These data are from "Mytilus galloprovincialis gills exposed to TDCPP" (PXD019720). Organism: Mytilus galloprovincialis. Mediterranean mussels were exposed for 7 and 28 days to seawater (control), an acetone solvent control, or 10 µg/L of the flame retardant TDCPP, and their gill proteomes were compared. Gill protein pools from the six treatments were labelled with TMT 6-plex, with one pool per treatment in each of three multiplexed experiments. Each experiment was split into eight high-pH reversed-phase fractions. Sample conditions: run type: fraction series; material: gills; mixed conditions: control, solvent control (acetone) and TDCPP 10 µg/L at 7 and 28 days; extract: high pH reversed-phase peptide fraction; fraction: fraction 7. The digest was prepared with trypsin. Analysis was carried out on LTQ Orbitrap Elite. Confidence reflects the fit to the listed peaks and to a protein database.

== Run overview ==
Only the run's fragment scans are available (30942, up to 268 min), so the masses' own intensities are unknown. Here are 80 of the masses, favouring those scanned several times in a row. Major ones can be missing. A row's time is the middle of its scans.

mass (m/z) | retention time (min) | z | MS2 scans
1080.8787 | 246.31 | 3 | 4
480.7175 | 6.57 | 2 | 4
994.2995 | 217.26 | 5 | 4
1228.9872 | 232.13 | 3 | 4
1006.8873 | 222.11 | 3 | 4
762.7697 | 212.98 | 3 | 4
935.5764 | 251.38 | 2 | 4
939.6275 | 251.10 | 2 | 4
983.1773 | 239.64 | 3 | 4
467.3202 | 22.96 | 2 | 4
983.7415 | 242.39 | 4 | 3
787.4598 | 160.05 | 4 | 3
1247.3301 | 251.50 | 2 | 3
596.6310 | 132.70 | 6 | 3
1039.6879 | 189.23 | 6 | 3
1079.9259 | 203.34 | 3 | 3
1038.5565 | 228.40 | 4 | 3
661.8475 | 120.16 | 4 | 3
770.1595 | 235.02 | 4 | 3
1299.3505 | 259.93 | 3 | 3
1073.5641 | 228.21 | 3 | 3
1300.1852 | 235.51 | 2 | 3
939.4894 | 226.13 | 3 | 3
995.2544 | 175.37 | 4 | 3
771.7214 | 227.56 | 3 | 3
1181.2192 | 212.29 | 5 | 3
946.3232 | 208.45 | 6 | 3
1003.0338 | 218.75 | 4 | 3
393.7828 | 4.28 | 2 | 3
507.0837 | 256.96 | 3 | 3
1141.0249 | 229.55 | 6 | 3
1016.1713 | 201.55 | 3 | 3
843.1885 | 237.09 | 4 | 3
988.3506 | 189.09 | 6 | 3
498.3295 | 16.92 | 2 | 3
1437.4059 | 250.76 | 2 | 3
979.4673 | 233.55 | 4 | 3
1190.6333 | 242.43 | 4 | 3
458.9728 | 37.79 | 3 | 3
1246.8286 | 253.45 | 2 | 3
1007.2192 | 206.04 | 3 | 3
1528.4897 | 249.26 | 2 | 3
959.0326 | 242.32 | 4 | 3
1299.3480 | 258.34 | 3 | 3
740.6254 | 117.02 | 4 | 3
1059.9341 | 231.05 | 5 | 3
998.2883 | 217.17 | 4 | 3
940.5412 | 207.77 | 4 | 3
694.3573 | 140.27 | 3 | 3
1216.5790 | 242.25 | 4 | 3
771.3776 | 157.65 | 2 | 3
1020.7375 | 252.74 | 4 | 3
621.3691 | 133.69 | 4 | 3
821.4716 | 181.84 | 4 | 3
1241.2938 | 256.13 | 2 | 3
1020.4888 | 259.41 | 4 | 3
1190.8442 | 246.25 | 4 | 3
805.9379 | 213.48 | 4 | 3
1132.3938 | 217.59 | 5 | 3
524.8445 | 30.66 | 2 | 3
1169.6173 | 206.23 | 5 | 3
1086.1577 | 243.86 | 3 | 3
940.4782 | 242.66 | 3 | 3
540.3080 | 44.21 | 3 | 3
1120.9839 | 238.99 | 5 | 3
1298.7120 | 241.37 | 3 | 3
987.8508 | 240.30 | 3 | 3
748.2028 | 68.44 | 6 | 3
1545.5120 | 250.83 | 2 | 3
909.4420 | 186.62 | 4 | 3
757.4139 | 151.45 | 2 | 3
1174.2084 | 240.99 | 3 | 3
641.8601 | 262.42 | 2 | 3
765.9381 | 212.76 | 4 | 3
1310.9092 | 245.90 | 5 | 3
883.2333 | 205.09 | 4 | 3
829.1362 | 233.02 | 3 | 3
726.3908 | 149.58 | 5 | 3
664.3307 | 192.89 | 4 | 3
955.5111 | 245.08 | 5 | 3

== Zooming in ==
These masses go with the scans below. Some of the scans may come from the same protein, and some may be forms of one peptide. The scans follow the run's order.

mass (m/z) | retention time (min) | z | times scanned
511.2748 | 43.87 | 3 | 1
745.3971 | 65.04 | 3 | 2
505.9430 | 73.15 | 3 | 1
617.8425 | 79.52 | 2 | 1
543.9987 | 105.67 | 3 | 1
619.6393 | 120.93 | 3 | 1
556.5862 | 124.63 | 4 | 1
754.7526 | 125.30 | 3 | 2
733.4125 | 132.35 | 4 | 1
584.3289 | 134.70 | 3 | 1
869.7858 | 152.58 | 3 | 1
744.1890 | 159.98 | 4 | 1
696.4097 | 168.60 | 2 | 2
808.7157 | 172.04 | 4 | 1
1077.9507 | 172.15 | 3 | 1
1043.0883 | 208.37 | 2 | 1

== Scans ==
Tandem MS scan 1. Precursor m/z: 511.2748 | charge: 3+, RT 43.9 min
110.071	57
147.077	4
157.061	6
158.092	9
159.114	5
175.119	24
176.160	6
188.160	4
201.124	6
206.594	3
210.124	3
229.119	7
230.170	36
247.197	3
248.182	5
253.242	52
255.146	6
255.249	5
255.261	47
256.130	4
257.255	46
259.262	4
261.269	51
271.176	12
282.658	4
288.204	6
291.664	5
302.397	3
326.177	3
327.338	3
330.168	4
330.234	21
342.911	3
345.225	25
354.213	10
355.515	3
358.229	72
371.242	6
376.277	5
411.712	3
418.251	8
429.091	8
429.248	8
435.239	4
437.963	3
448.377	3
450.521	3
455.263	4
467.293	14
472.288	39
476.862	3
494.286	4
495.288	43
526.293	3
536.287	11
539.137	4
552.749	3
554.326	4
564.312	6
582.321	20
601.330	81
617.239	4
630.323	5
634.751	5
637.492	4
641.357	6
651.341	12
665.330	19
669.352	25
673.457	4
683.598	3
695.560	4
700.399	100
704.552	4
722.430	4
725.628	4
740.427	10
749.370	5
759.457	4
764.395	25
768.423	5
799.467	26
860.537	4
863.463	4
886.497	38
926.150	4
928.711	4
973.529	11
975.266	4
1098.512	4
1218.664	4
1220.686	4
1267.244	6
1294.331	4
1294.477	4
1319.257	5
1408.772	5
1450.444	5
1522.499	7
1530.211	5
Assignments:
Imm-H: 110.071
y1-NH3: 158.092
y1: 175.119
whole tag: 230.170
y2-NH3: 271.176
b3-H2O++: 282.658
y2: 288.204
b3++: 291.664
b4-H2O++: 326.177
int. VET: 330.168
a1: 330.234
b1: 358.229
y3-CH4SO: 371.242
y3: 435.239
a2: 467.293
y4-CH4SO: 472.288
b2: 495.288
y4: 536.287
a3: 554.326
b3-H2O: 564.312
b3: 582.321
y5-CH4SO: 601.330
a4: 641.357
b4-H2O: 651.341
y5: 665.330
b4: 669.352
y6-CH4SO: 700.399
a5: 740.427
y6: 764.395
b5: 768.423
y7-CH4SO: 799.467
y7: 863.463
y8-CH4SO: 886.497
y9-CH4SO: 973.529
Ranked matches:
- (tmt)-QHSSVVETM(ox)LR (99%)
From: DUF19 domain-containing protein (MGAL_10B086064, A0A8B6DBC4)

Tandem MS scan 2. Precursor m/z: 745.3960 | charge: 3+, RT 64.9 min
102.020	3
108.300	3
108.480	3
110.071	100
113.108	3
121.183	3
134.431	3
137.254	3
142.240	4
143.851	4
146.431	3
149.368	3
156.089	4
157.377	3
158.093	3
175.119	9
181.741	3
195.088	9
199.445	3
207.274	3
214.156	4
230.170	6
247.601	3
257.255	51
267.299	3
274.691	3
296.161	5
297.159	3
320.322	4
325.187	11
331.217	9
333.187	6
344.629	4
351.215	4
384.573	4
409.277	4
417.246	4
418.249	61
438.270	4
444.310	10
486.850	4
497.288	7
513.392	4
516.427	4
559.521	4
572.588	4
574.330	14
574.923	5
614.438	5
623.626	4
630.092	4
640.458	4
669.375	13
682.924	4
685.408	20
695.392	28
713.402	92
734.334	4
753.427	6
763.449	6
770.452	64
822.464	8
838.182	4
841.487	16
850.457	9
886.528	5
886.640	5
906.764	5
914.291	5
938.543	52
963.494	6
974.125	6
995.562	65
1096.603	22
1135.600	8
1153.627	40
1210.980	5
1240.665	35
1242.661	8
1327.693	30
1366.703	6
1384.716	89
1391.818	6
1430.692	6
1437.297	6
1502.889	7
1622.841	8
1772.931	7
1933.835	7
Assignments:
Imm-H: 110.071
y1-NH3: 158.093
y1: 175.119
int. HG: 195.088
whole tag: 230.170
int. PPT: 296.161
int. PVQ: 325.187
b1: 331.217
y3: 333.187
b2: 418.249
int. PVQI: 438.270
b3-H2O: 497.288
y5: 574.330
a5: 685.408
b5-H2O: 695.392
b5: 713.402
y7-NH3: 753.427
y7: 770.452
a6: 822.464
y8: 841.487
b6: 850.457
y9: 938.543
y10: 995.562
y11: 1096.603
y12: 1153.627
y13: 1240.665
y14: 1327.693
y15-H2O: 1366.703
y15: 1384.716
Ranked matches:
- (tmt)-TSPPTHGSSGTGPAPVQISAR (99%)
From: Vitelline coat lysin M7 (A4UDQ7)

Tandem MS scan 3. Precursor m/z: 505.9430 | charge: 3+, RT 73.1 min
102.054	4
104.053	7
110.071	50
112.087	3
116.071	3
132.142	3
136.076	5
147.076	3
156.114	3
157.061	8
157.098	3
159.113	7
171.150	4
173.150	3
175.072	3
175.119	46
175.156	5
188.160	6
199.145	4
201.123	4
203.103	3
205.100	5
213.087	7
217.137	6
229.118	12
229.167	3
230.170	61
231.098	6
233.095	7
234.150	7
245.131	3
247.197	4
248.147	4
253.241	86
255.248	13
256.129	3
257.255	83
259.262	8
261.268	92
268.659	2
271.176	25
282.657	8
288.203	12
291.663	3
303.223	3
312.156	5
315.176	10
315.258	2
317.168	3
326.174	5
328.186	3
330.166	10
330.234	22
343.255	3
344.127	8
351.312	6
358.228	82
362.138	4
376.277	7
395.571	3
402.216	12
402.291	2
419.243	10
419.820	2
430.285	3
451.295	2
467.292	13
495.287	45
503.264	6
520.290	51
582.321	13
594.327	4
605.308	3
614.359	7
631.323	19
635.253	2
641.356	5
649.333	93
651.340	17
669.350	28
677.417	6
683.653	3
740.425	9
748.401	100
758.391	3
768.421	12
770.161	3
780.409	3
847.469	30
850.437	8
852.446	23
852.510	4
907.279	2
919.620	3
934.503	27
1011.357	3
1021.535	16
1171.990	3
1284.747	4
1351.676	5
Relative to scan 1, this peptide measures about 16.00 Da lighter. The peaks in common include that scan's b1, b2, b3, b3++, b4, b5, y1 and y2. Moved by the same mass: scan 1's y3 to 419.243, y4 to 520.290, y5 to 649.333, y6 to 748.401, y7 to 847.469.
Assignments:
Imm-E: 102.054
Imm-M: 104.053
Imm-H: 110.071
Imm-R-NH3: 112.087
int. SS-CO: 147.076
int. SS-H2O: 157.061
int. VV-CO: 171.150
int. SS: 175.072
y1: 175.119
int. VV: 199.145
int. VE-CO: 201.123
int. ET-CO: 203.103
int. TM-CO: 205.100
int. ET-H2O: 213.087
int. ML-CO: 217.137
int. VE: 229.118
whole tag: 230.170
int. ET: 231.098
int. TM: 233.095
int. ML: 245.131
b2++: 248.147
y2-NH3: 271.176
b3-H2O++: 282.657
y2: 288.203
b3++: 291.663
int. VET-H2O: 312.156
b4-H2O++: 326.174
int. VVE: 328.186
int. VET: 330.166
a1: 330.234
int. ETM-H2O: 344.127
b1: 358.228
int. ETM: 362.138
y3-NH3: 402.216
y3: 419.243
a2: 467.292
b2: 495.287
y4-NH3: 503.264
y4: 520.290
b3: 582.321
y5-H2O: 631.323
a4: 641.356
y5: 649.333
b4-H2O: 651.340
b4: 669.350
a5: 740.425
y6: 748.401
b5: 768.421
y7: 847.469
y8: 934.503
y9: 1021.535
Ranked matches:
- (tmt)-QHSSVVETMLR (99%)
From: DUF19 domain-containing protein (MGAL_10B086064, A0A8B6DBC4)

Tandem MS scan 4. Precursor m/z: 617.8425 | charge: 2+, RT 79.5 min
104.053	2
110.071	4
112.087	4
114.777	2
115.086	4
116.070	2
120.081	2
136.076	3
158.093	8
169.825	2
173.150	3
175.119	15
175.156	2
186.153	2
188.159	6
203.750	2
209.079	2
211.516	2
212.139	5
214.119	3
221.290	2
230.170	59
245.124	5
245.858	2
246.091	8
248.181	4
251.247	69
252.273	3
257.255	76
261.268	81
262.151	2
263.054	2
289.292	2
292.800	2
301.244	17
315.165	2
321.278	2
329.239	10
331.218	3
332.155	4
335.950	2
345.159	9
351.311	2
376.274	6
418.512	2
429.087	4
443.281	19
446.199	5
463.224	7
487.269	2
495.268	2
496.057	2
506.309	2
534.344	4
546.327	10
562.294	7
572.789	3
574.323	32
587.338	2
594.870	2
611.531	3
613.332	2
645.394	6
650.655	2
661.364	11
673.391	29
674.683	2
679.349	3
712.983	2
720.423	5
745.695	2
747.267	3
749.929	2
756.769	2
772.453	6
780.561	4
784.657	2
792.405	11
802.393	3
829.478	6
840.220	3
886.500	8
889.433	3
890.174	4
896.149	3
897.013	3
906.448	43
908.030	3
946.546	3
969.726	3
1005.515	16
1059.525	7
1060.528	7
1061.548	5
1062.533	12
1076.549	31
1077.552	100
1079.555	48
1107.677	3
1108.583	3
Assignments:
Imm-M: 104.053
Imm-R-NH3: 112.087
y1-NH3: 158.093
y1: 175.119
int. VGG: 214.119
whole tag: 230.170
y2-NH3: 245.124
y2: 262.151
a1: 301.244
b1: 329.239
y3-NH3: 332.155
int. NMV: 345.159
b2: 443.281
y5-NH3: 446.199
y5: 463.224
a3: 546.327
y6: 562.294
b3: 574.323
a4: 645.394
y7: 661.364
b4: 673.391
b5: 772.453
y8: 792.405
b6: 829.478
b7: 886.500
y9: 906.448
Ranked matches:
- (tmt)-VNMVVGGSSR (99%)
From: Ragulator complex protein LAMTOR1 (MGAL_10B053715, A0A8B6EZ48)

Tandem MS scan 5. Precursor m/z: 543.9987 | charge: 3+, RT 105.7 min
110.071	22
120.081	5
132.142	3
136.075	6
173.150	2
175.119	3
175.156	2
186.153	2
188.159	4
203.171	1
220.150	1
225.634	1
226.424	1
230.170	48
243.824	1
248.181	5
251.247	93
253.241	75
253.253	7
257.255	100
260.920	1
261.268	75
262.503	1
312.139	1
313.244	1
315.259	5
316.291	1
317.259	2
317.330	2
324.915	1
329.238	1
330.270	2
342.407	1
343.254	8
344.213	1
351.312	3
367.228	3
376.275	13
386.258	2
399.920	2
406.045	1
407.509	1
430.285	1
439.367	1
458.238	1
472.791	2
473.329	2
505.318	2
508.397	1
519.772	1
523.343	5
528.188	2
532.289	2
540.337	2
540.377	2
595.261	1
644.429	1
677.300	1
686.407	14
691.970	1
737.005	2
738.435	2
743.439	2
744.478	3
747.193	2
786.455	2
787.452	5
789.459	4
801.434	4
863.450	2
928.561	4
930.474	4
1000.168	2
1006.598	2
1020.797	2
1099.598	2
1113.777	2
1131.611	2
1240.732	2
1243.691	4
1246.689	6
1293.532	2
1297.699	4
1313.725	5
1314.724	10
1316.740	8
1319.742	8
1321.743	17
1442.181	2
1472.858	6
Assignments:
Imm-F: 120.081
Imm-Y: 136.075
whole tag: 230.170
a1: 315.259
b1: 343.254
y1: 376.275
b4++: 472.791
y2: 523.343
y3: 686.407
y4: 801.434
y5: 930.474
Ranked matches:
- (tmt)-LK(tmt)EDYFK(tmt) (90%)
From: glutathione transferase (MGAL_10B052408, A0A8B6CC47)

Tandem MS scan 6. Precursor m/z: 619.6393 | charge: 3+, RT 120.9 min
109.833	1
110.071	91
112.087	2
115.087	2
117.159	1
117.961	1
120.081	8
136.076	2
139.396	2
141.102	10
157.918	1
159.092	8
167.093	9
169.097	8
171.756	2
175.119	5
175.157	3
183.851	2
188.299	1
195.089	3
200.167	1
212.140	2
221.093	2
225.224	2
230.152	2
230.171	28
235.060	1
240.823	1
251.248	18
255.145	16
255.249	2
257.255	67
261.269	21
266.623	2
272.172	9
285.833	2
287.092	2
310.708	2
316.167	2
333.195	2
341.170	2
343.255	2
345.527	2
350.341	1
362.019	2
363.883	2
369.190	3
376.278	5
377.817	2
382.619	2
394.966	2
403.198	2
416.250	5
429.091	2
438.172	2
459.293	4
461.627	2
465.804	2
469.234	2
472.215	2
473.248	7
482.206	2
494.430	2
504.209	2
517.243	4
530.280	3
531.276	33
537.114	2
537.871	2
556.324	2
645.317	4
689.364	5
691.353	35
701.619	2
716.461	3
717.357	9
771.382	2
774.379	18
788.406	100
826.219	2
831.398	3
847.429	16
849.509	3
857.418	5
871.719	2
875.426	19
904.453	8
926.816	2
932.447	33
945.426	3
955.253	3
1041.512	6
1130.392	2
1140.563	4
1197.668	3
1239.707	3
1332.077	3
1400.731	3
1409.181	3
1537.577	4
Assignments:
Imm-H: 110.071
Imm-R-NH3: 112.087
Imm-F: 120.081
int. PA-CO: 141.102
Imm-W: 159.092
int. GH-CO: 167.093
int. PA: 169.097
y1: 175.119
int. GH: 195.089
whole tag: 230.171
y2-NH3: 255.145
y2: 272.172
int. PAF: 316.167
y3-NH3: 369.190
int. PAFS: 403.198
b1: 416.250
y4: 473.248
int. PAFSN: 517.243
b2: 531.276
a3: 689.364
y6: 691.353
b3: 717.357
y7-NH3: 771.382
b4: 774.379
y7: 788.406
a5: 847.429
b5-H2O: 857.418
b5: 875.426
a6: 904.453
b6: 932.447
y11: 1140.563
Ranked matches:
- (tmt)-WDWGTGHPAFSNPR (99%)
From: Vitelline coat lysin M7 (A4UDQ7)

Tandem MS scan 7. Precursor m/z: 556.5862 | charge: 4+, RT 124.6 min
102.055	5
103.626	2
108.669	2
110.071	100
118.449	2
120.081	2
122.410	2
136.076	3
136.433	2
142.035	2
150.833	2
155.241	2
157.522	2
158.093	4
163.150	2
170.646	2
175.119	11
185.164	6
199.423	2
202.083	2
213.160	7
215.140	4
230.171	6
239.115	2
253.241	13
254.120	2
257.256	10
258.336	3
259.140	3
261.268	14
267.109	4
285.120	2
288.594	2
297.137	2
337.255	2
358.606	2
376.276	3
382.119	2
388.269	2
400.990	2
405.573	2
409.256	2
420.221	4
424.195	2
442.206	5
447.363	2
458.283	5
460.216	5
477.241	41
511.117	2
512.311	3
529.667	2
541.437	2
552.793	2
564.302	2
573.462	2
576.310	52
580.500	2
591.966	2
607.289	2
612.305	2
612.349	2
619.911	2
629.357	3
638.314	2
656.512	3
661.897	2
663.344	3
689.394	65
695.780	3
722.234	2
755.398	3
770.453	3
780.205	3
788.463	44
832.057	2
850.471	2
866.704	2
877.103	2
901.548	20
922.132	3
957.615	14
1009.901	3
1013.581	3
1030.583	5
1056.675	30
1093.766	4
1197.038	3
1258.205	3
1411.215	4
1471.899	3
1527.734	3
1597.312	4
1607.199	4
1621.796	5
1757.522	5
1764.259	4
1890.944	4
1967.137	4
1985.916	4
Assignments:
Imm-E: 102.055
Imm-H: 110.071
y1-NH3: 158.093
y1: 175.119
int. IV-CO: 185.164
int. GGS: 202.083
int. IV: 213.160
whole tag: 230.171
int. HE-CO: 239.115
y2-NH3: 259.140
int. HE: 267.109
y4: 420.221
b2: 458.283
y5-NH3: 460.216
y5: 477.241
y6: 576.310
b8++: 661.897
y7: 689.394
y8-H2O: 770.453
y8: 788.463
y9: 901.548
b5: 957.615
y10: 1030.583
b6: 1056.675
Ranked matches:
- (tmt)-LDK(tmt)AAVHEIVLVGGSTR (99%)
From: Heat shock 70kDa protein 1/8 (MGAL_10B072421, A0A8B6E734)

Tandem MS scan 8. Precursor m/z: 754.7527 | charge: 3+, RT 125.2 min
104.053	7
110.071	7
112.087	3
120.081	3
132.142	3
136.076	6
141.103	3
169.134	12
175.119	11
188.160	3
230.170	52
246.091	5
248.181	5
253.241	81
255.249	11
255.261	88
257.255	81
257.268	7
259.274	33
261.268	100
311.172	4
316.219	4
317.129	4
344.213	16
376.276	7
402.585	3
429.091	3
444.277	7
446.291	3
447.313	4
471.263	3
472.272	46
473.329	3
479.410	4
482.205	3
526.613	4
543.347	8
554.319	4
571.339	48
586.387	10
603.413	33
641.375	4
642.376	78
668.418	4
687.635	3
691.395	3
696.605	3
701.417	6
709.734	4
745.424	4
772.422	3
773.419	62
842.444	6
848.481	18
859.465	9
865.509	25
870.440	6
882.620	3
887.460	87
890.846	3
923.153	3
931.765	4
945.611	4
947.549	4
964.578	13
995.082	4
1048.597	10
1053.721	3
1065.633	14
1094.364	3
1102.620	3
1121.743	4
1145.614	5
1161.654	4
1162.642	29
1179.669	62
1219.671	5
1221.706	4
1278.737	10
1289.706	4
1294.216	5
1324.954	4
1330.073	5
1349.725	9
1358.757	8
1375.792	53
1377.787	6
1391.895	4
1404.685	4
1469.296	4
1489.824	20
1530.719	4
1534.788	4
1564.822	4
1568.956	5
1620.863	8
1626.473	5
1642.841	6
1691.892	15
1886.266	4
Assignments:
Imm-M: 104.053
Imm-R-NH3: 112.087
Imm-F: 120.081
y1: 175.119
whole tag: 230.170
int. MN: 246.091
int. NPV: 311.172
a1: 316.219
int. AMN: 317.129
b1: 344.213
a2: 444.277
b2: 472.272
a3: 543.347
b3-NH3: 554.319
b3: 571.339
y3-NH3: 586.387
y3: 603.413
b4: 642.376
int. FDAK(tmt): 691.395
y4-NH3: 701.417
y11++: 745.424
b5: 773.419
y5-NH3: 848.481
a6: 859.465
y5: 865.509
b6-NH3: 870.440
b6: 887.460
y6-NH3: 947.549
y6: 964.578
y7-NH3: 1048.597
y7: 1065.633
y8-H2O: 1161.654
y8-NH3: 1162.642
y8: 1179.669
y9: 1278.737
y10-NH3: 1358.757
y10: 1375.792
y11: 1489.824
y12: 1620.863
Ranked matches:
- (tmt)-NQVAMNPVNTVFDAK(tmt)R (99%)
From: Heat shock 70kDa protein 1/8 (MGAL_10B072421, A0A8B6E734)

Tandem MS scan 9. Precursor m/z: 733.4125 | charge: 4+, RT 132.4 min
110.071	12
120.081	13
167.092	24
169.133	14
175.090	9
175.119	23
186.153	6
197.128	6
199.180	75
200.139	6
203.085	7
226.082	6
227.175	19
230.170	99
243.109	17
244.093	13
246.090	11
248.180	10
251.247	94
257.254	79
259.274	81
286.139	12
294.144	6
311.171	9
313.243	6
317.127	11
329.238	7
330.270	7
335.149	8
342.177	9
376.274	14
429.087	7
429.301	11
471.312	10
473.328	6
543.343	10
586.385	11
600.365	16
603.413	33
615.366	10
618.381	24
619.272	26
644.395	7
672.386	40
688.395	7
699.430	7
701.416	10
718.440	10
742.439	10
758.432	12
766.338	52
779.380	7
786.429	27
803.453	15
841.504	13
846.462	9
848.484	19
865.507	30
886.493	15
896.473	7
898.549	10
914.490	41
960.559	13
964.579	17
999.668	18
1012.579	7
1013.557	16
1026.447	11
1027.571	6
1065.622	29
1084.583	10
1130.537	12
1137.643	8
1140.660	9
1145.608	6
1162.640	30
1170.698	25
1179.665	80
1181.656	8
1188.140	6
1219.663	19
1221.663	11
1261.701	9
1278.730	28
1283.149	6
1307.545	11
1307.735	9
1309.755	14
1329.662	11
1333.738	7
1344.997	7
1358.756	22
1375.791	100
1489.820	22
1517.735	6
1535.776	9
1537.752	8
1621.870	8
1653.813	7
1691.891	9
Relative to scan 8, the neutral mass is about 668.38 Da heavier. The peaks in common include that scan's y3, y5, y6, y7, y8, y9, y10 and y11. Moved by the same mass: that scan's b2 to 1140.660 (b9 here).
Assignments:
Imm-F: 120.081
y1: 175.119
a2: 199.180
b2: 227.175
whole tag: 230.170
int. GDA: 244.093
int. IGD: 286.139
int. NPV: 311.171
int. AMN: 317.127
int. NQV: 342.177
int. AK(tmt)N: 543.343
y3-NH3: 586.385
int. K(tmt)NQ: 600.365
y3: 603.413
int. DAAK(tmt): 615.366
y10++: 688.395
int. K(tmt)NQV: 699.430
y4-NH3: 701.416
y4: 718.440
y13++: 846.462
y5-NH3: 848.484
y5: 865.507
b7: 898.549
y6: 964.579
y7: 1065.622
b9: 1140.660
y8-NH3: 1162.640
y8: 1179.665
y9-NH3: 1261.701
y9: 1278.730
y10-NH3: 1358.756
y10: 1375.791
y11: 1489.820
y13: 1691.891
Ranked matches:
- LIGDAAK(tmt)NQVAMNPVNTVFDAK(tmt)R (99%)
From: Heat shock 70kDa protein 1/8 (MGAL_10B072421, A0A8B6E734)

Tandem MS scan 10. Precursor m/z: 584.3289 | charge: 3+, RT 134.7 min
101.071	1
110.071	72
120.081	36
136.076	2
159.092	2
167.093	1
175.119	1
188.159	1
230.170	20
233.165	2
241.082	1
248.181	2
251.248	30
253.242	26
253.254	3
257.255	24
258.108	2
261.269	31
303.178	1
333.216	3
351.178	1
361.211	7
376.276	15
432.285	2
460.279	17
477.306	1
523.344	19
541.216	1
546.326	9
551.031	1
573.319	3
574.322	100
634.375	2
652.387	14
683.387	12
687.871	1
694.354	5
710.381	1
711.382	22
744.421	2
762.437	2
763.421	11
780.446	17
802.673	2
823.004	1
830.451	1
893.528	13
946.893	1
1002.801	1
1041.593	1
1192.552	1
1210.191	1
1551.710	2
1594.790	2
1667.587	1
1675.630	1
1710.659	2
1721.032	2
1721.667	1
Assignments:
Imm-Q: 101.071
Imm-H: 110.071
Imm-F: 120.081
whole tag: 230.170
int. QE: 258.108
a1: 333.216
int. VNH: 351.178
b1: 361.211
y1: 376.276
a2: 432.285
b2: 460.279
y2: 523.344
a3: 546.326
b3: 574.322
y3-H2O: 634.375
y3: 652.387
a4: 683.387
b4-NH3: 694.354
b4: 711.382
y4-H2O: 762.437
y4-NH3: 763.421
y4: 780.446
y5: 893.528
Ranked matches:
- (tmt)-MVNHFIQEFK(tmt) (99%)
From: Heat shock 70kDa protein 1/8 (MGAL_10B072421, A0A8B6E734)

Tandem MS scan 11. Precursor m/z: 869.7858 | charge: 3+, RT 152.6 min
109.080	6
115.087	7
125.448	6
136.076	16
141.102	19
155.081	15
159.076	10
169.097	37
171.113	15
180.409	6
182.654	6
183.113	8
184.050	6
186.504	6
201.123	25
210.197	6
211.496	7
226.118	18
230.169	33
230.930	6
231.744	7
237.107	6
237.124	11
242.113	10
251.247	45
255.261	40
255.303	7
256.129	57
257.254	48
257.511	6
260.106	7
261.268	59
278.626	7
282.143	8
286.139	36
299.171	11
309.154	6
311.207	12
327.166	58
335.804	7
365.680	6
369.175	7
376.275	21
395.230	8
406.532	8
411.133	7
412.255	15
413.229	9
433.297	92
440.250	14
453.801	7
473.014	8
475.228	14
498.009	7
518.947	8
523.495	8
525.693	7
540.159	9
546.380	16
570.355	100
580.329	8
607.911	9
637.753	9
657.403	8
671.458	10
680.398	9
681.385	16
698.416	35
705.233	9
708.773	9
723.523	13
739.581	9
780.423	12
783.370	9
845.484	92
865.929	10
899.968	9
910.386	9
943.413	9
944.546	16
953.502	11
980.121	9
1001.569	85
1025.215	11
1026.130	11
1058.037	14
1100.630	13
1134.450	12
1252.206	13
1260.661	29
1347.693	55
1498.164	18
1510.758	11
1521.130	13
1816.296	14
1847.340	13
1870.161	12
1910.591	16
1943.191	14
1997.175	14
Assignments:
Imm-Y: 136.076
int. PA-CO: 141.102
int. GP: 155.081
b2: 159.076
int. PA: 169.097
int. IG: 171.113
int. GPA: 226.118
whole tag: 230.169
b3: 256.129
int. C(cam)V: 260.106
int. GID: 286.139
a4: 299.171
b4-H2O: 309.154
b4: 327.166
y1: 376.275
int. YSC(cam): 411.133
a5: 412.255
y2: 433.297
b5: 440.250
y3: 570.355
y4-NH3: 681.385
y4: 698.416
y5: 845.484
y6: 944.546
y7: 1001.569
y8: 1100.630
b13: 1260.661
b14: 1347.693
y11: 1510.758
Ranked matches:
- TGPAIGIDLGTTYSC(cam)VGVFQHGK(tmt) (99%)
From: Heat shock 70kDa protein 1/8 (MGAL_10B072421, A0A8B6E734)

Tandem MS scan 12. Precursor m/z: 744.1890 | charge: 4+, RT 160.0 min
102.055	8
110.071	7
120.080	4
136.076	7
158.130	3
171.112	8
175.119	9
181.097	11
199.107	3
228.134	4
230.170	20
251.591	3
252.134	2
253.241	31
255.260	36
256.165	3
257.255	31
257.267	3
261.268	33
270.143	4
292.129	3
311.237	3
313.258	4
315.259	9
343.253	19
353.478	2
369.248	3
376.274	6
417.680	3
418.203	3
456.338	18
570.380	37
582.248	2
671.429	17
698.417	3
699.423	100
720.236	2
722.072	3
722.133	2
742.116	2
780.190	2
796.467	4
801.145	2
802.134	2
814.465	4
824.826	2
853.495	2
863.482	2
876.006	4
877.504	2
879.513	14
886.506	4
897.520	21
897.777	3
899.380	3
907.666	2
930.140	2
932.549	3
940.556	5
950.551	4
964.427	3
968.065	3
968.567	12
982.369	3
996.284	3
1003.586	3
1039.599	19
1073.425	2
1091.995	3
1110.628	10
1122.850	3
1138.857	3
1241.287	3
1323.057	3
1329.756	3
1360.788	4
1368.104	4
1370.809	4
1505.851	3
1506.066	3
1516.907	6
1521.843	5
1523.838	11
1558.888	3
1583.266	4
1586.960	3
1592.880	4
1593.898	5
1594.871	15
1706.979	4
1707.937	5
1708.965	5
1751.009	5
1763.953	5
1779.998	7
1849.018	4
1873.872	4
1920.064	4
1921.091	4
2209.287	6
Assignments:
Imm-E: 102.055
Imm-Y: 136.076
int. GL: 171.112
y1: 175.119
y3++: 181.097
int. PT: 199.107
int. IN: 228.134
whole tag: 230.170
int. PTA-H2O: 252.134
int. AAI: 256.165
int. PTA: 270.143
int. AYG: 292.129
a1: 315.259
b1: 343.253
y4: 418.203
b2: 456.338
b3: 570.380
a4: 671.429
b4: 699.423
b5: 796.467
y19+++: 802.134
y12++: 876.006
b6-H2O: 879.513
b6: 897.520
y13++: 932.549
b7-H2O: 950.551
y14++: 968.065
b7: 968.567
y15++: 1003.586
b8: 1039.599
b9: 1110.628
y10: 1516.907
y12: 1751.009
Ranked matches:
- (tmt)-IINEPTAAAIAYGLDK(tmt)K(tmt)VGGER (99%)
From: Heat shock 70kDa protein 1/8 (MGAL_10B072421, A0A8B6E734)

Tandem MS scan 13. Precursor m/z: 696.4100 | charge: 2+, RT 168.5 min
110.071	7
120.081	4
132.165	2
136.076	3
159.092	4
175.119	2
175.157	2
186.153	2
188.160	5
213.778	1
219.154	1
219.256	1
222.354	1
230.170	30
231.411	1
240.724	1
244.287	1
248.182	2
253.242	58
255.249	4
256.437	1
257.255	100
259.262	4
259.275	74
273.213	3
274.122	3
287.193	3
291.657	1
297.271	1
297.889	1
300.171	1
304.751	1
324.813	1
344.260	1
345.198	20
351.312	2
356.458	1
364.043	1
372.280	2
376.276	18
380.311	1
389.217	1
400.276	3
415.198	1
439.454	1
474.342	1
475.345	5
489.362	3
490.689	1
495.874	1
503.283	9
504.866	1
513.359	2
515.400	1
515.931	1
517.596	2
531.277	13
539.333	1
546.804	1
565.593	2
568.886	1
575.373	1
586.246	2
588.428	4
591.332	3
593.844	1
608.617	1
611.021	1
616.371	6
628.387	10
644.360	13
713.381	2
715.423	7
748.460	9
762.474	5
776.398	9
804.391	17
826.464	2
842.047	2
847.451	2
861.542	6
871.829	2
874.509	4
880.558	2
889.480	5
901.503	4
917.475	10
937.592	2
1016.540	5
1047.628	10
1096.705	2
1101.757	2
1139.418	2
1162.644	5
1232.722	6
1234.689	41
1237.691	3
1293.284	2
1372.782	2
Assignments:
Imm-W: 159.092
whole tag: 230.170
b1: 345.198
y1: 376.276
y2: 475.345
a2: 503.283
b2: 531.277
y3: 588.428
a3: 616.371
b3: 644.360
y4: 748.460
a4: 776.398
b4: 804.391
y5: 861.542
a5: 889.480
b5: 917.475
b6: 1016.540
y6: 1047.628
Ranked matches:
- (tmt)-DWLC(cam)LVK(tmt) (99%)
From: lysozyme (I6QSK6)

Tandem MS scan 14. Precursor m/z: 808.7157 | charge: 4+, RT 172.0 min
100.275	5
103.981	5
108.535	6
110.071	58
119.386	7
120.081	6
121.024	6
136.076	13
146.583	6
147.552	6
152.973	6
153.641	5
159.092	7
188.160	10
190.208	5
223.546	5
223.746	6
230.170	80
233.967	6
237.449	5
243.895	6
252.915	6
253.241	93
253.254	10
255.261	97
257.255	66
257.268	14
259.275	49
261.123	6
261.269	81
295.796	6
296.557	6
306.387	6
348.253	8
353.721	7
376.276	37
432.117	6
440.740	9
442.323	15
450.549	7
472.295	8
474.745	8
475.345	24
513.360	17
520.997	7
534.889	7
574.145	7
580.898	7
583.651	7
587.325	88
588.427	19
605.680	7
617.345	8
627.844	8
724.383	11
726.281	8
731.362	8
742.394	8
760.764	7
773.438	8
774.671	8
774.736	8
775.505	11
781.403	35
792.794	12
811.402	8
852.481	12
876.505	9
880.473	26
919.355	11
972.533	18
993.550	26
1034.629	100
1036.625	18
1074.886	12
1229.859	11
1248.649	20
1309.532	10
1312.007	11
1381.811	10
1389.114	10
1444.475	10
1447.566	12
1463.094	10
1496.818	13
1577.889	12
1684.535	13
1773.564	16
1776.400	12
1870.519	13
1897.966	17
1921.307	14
Assignments:
Imm-H: 110.071
Imm-Y: 136.076
Imm-W: 159.092
whole tag: 230.170
y1: 376.276
b6++: 440.740
b2: 472.295
y2: 475.345
b3: 587.325
y3: 588.427
int. DGSK(tmt): 617.345
b4: 724.383
b5: 781.403
a6: 852.481
b6: 880.473
b7: 993.550
y6: 1034.629
Ranked matches:
- (tmt)-ELDHGVLIVGYGVDGSK(tmt)PYWIVK(tmt) (90%)
From: Cathepsin F (MGAL_10B019007, A0A8B6GN74)

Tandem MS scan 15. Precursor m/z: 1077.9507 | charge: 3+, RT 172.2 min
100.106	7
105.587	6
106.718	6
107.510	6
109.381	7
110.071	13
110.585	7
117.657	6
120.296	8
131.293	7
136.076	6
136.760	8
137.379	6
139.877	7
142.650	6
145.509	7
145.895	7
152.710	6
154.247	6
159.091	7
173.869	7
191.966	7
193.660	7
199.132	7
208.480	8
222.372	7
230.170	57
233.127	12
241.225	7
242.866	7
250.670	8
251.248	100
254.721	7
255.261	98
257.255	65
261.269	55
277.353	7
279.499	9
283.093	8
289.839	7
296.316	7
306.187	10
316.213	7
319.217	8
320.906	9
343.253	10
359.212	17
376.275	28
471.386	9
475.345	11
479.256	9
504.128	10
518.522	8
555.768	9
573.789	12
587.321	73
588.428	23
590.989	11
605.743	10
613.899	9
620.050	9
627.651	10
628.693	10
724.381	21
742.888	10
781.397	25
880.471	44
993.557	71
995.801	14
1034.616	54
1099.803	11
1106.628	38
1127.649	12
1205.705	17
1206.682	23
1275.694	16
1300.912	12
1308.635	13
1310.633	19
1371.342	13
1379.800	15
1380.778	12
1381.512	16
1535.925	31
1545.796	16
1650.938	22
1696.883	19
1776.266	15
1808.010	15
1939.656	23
The same neutral mass as scan 14, in a different charge state and at about the same time. The peaks in common include that scan's b4, b5, b6, b7, y1, y2, y3 and y6.
Assignments:
Imm-H: 110.071
Imm-Y: 136.076
Imm-W: 159.091
whole tag: 230.170
b1: 359.212
y1: 376.275
y2: 475.345
b3: 587.321
y3: 588.428
b4: 724.381
b5: 781.397
b6: 880.471
b7: 993.557
y6: 1034.616
b8: 1106.628
b9: 1205.705
y21++: 1380.778
y9: 1535.925
y10: 1650.938
b14: 1696.883
Ranked matches:
- (tmt)-ELDHGVLIVGYGVDGSK(tmt)PYWIVK(tmt) (99%)
From: Cathepsin F (MGAL_10B019007, A0A8B6GN74)

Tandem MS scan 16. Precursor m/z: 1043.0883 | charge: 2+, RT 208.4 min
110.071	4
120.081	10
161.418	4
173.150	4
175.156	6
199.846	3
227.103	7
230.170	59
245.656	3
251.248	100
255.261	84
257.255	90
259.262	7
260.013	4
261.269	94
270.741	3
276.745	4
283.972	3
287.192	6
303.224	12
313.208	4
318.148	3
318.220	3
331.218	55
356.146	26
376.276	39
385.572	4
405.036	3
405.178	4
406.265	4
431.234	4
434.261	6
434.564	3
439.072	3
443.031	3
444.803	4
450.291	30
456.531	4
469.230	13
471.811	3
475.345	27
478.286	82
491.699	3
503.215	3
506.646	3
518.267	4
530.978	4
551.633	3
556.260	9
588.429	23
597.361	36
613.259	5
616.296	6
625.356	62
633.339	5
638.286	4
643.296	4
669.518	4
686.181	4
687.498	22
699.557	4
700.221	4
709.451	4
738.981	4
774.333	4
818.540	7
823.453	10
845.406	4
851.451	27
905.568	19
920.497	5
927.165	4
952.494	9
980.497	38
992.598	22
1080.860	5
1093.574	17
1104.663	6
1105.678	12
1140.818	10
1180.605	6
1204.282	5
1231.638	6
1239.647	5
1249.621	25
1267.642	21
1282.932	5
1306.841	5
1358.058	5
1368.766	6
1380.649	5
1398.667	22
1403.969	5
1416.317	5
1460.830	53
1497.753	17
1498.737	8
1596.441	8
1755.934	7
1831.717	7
Assignments:
Imm-F: 120.081
int. PE: 227.103
whole tag: 230.170
a1: 303.224
int. SMV: 318.148
b1: 331.218
int. PEE: 356.146
y1: 376.276
int. SSMV: 405.178
int. SMVL: 431.234
a2: 450.291
int. PEEI: 469.230
y2: 475.345
b2: 478.286
int. FPEE: 503.215
int. PEEIS: 556.260
y3: 588.429
a3: 597.361
b3: 625.356
int. PEEISS: 643.296
y4: 687.498
y5: 818.540
a5: 823.453
b5: 851.451
y6: 905.568
a6: 952.494
b6: 980.497
y7: 992.598
b7: 1093.574
y8: 1105.678
b8: 1180.605
a9: 1239.647
b9-H2O: 1249.621
b9: 1267.642
b10: 1398.667
y11: 1460.830
b11: 1497.753
Ranked matches:
- (tmt)-TFFPEEISSMVLVK(tmt) (99%)
From: Heat shock 70kDa protein 1/8 (MGAL_10B072421, A0A8B6E734)

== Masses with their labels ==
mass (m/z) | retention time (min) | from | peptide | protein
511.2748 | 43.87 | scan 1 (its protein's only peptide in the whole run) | (tmt)-QHSSVVETM(ox)LR | DUF19 domain-containing protein (A0A8B6DBC4) (rests on one peptide)
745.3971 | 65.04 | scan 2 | (tmt)-TSPPTHGSSGTGPAPVQISAR | Vitelline coat lysin M7 (A4UDQ7)
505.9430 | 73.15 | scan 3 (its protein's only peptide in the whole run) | (tmt)-QHSSVVETMLR | DUF19 domain-containing protein (A0A8B6DBC4) (rests on one peptide)
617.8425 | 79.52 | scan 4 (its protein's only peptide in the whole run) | (tmt)-VNMVVGGSSR | Ragulator complex protein LAMTOR1 (A0A8B6EZ48) (rests on one peptide)
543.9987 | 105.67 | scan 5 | (tmt)-LK(tmt)EDYFK(tmt) | glutathione transferase (A0A8B6CC47)
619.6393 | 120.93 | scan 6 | (tmt)-WDWGTGHPAFSNPR | Vitelline coat lysin M7 (A4UDQ7)
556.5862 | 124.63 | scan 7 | (tmt)-LDK(tmt)AAVHEIVLVGGSTR | Heat shock 70kDa protein 1/8 (A0A8B6E734)
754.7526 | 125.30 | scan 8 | (tmt)-NQVAMNPVNTVFDAK(tmt)R | Heat shock 70kDa protein 1/8 (A0A8B6E734)
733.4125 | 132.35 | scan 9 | LIGDAAK(tmt)NQVAMNPVNTVFDAK(tmt)R | Heat shock 70kDa protein 1/8 (A0A8B6E734)
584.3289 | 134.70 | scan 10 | (tmt)-MVNHFIQEFK(tmt) | Heat shock 70kDa protein 1/8 (A0A8B6E734)
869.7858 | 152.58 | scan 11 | TGPAIGIDLGTTYSC(cam)VGVFQHGK(tmt) | Heat shock 70kDa protein 1/8 (A0A8B6E734)
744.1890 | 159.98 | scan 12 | (tmt)-IINEPTAAAIAYGLDK(tmt)K(tmt)VGGER | Heat shock 70kDa protein 1/8 (A0A8B6E734)
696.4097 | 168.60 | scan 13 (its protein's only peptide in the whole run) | (tmt)-DWLC(cam)LVK(tmt) | lysozyme (I6QSK6) (rests on one peptide)
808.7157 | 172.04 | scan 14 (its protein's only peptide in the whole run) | (tmt)-ELDHGVLIVGYGVDGSK(tmt)PYWIVK(tmt) | Cathepsin F (A0A8B6GN74) (rests on one peptide)
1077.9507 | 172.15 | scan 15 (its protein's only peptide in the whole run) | (tmt)-ELDHGVLIVGYGVDGSK(tmt)PYWIVK(tmt) | Cathepsin F (A0A8B6GN74) (rests on one peptide)
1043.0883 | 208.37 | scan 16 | (tmt)-TFFPEEISSMVLVK(tmt) | Heat shock 70kDa protein 1/8 (A0A8B6E734)

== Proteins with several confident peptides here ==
- Scans 2 and 6: 2 peptides of Vitelline coat lysin M7 (A4UDQ7). These scans cover residues 29-49 and 128-141 of its 180 residues.
- Scans 7, 8, 9, 10, 11, 12 and 16: 7 peptides of Heat shock 70kDa protein 1/8 (MGAL_10B072421, A0A8B6E734). These scans cover residues 4-26, 51-73, 114-127, 173-194, 238-247 and 327-343 of its 654 residues.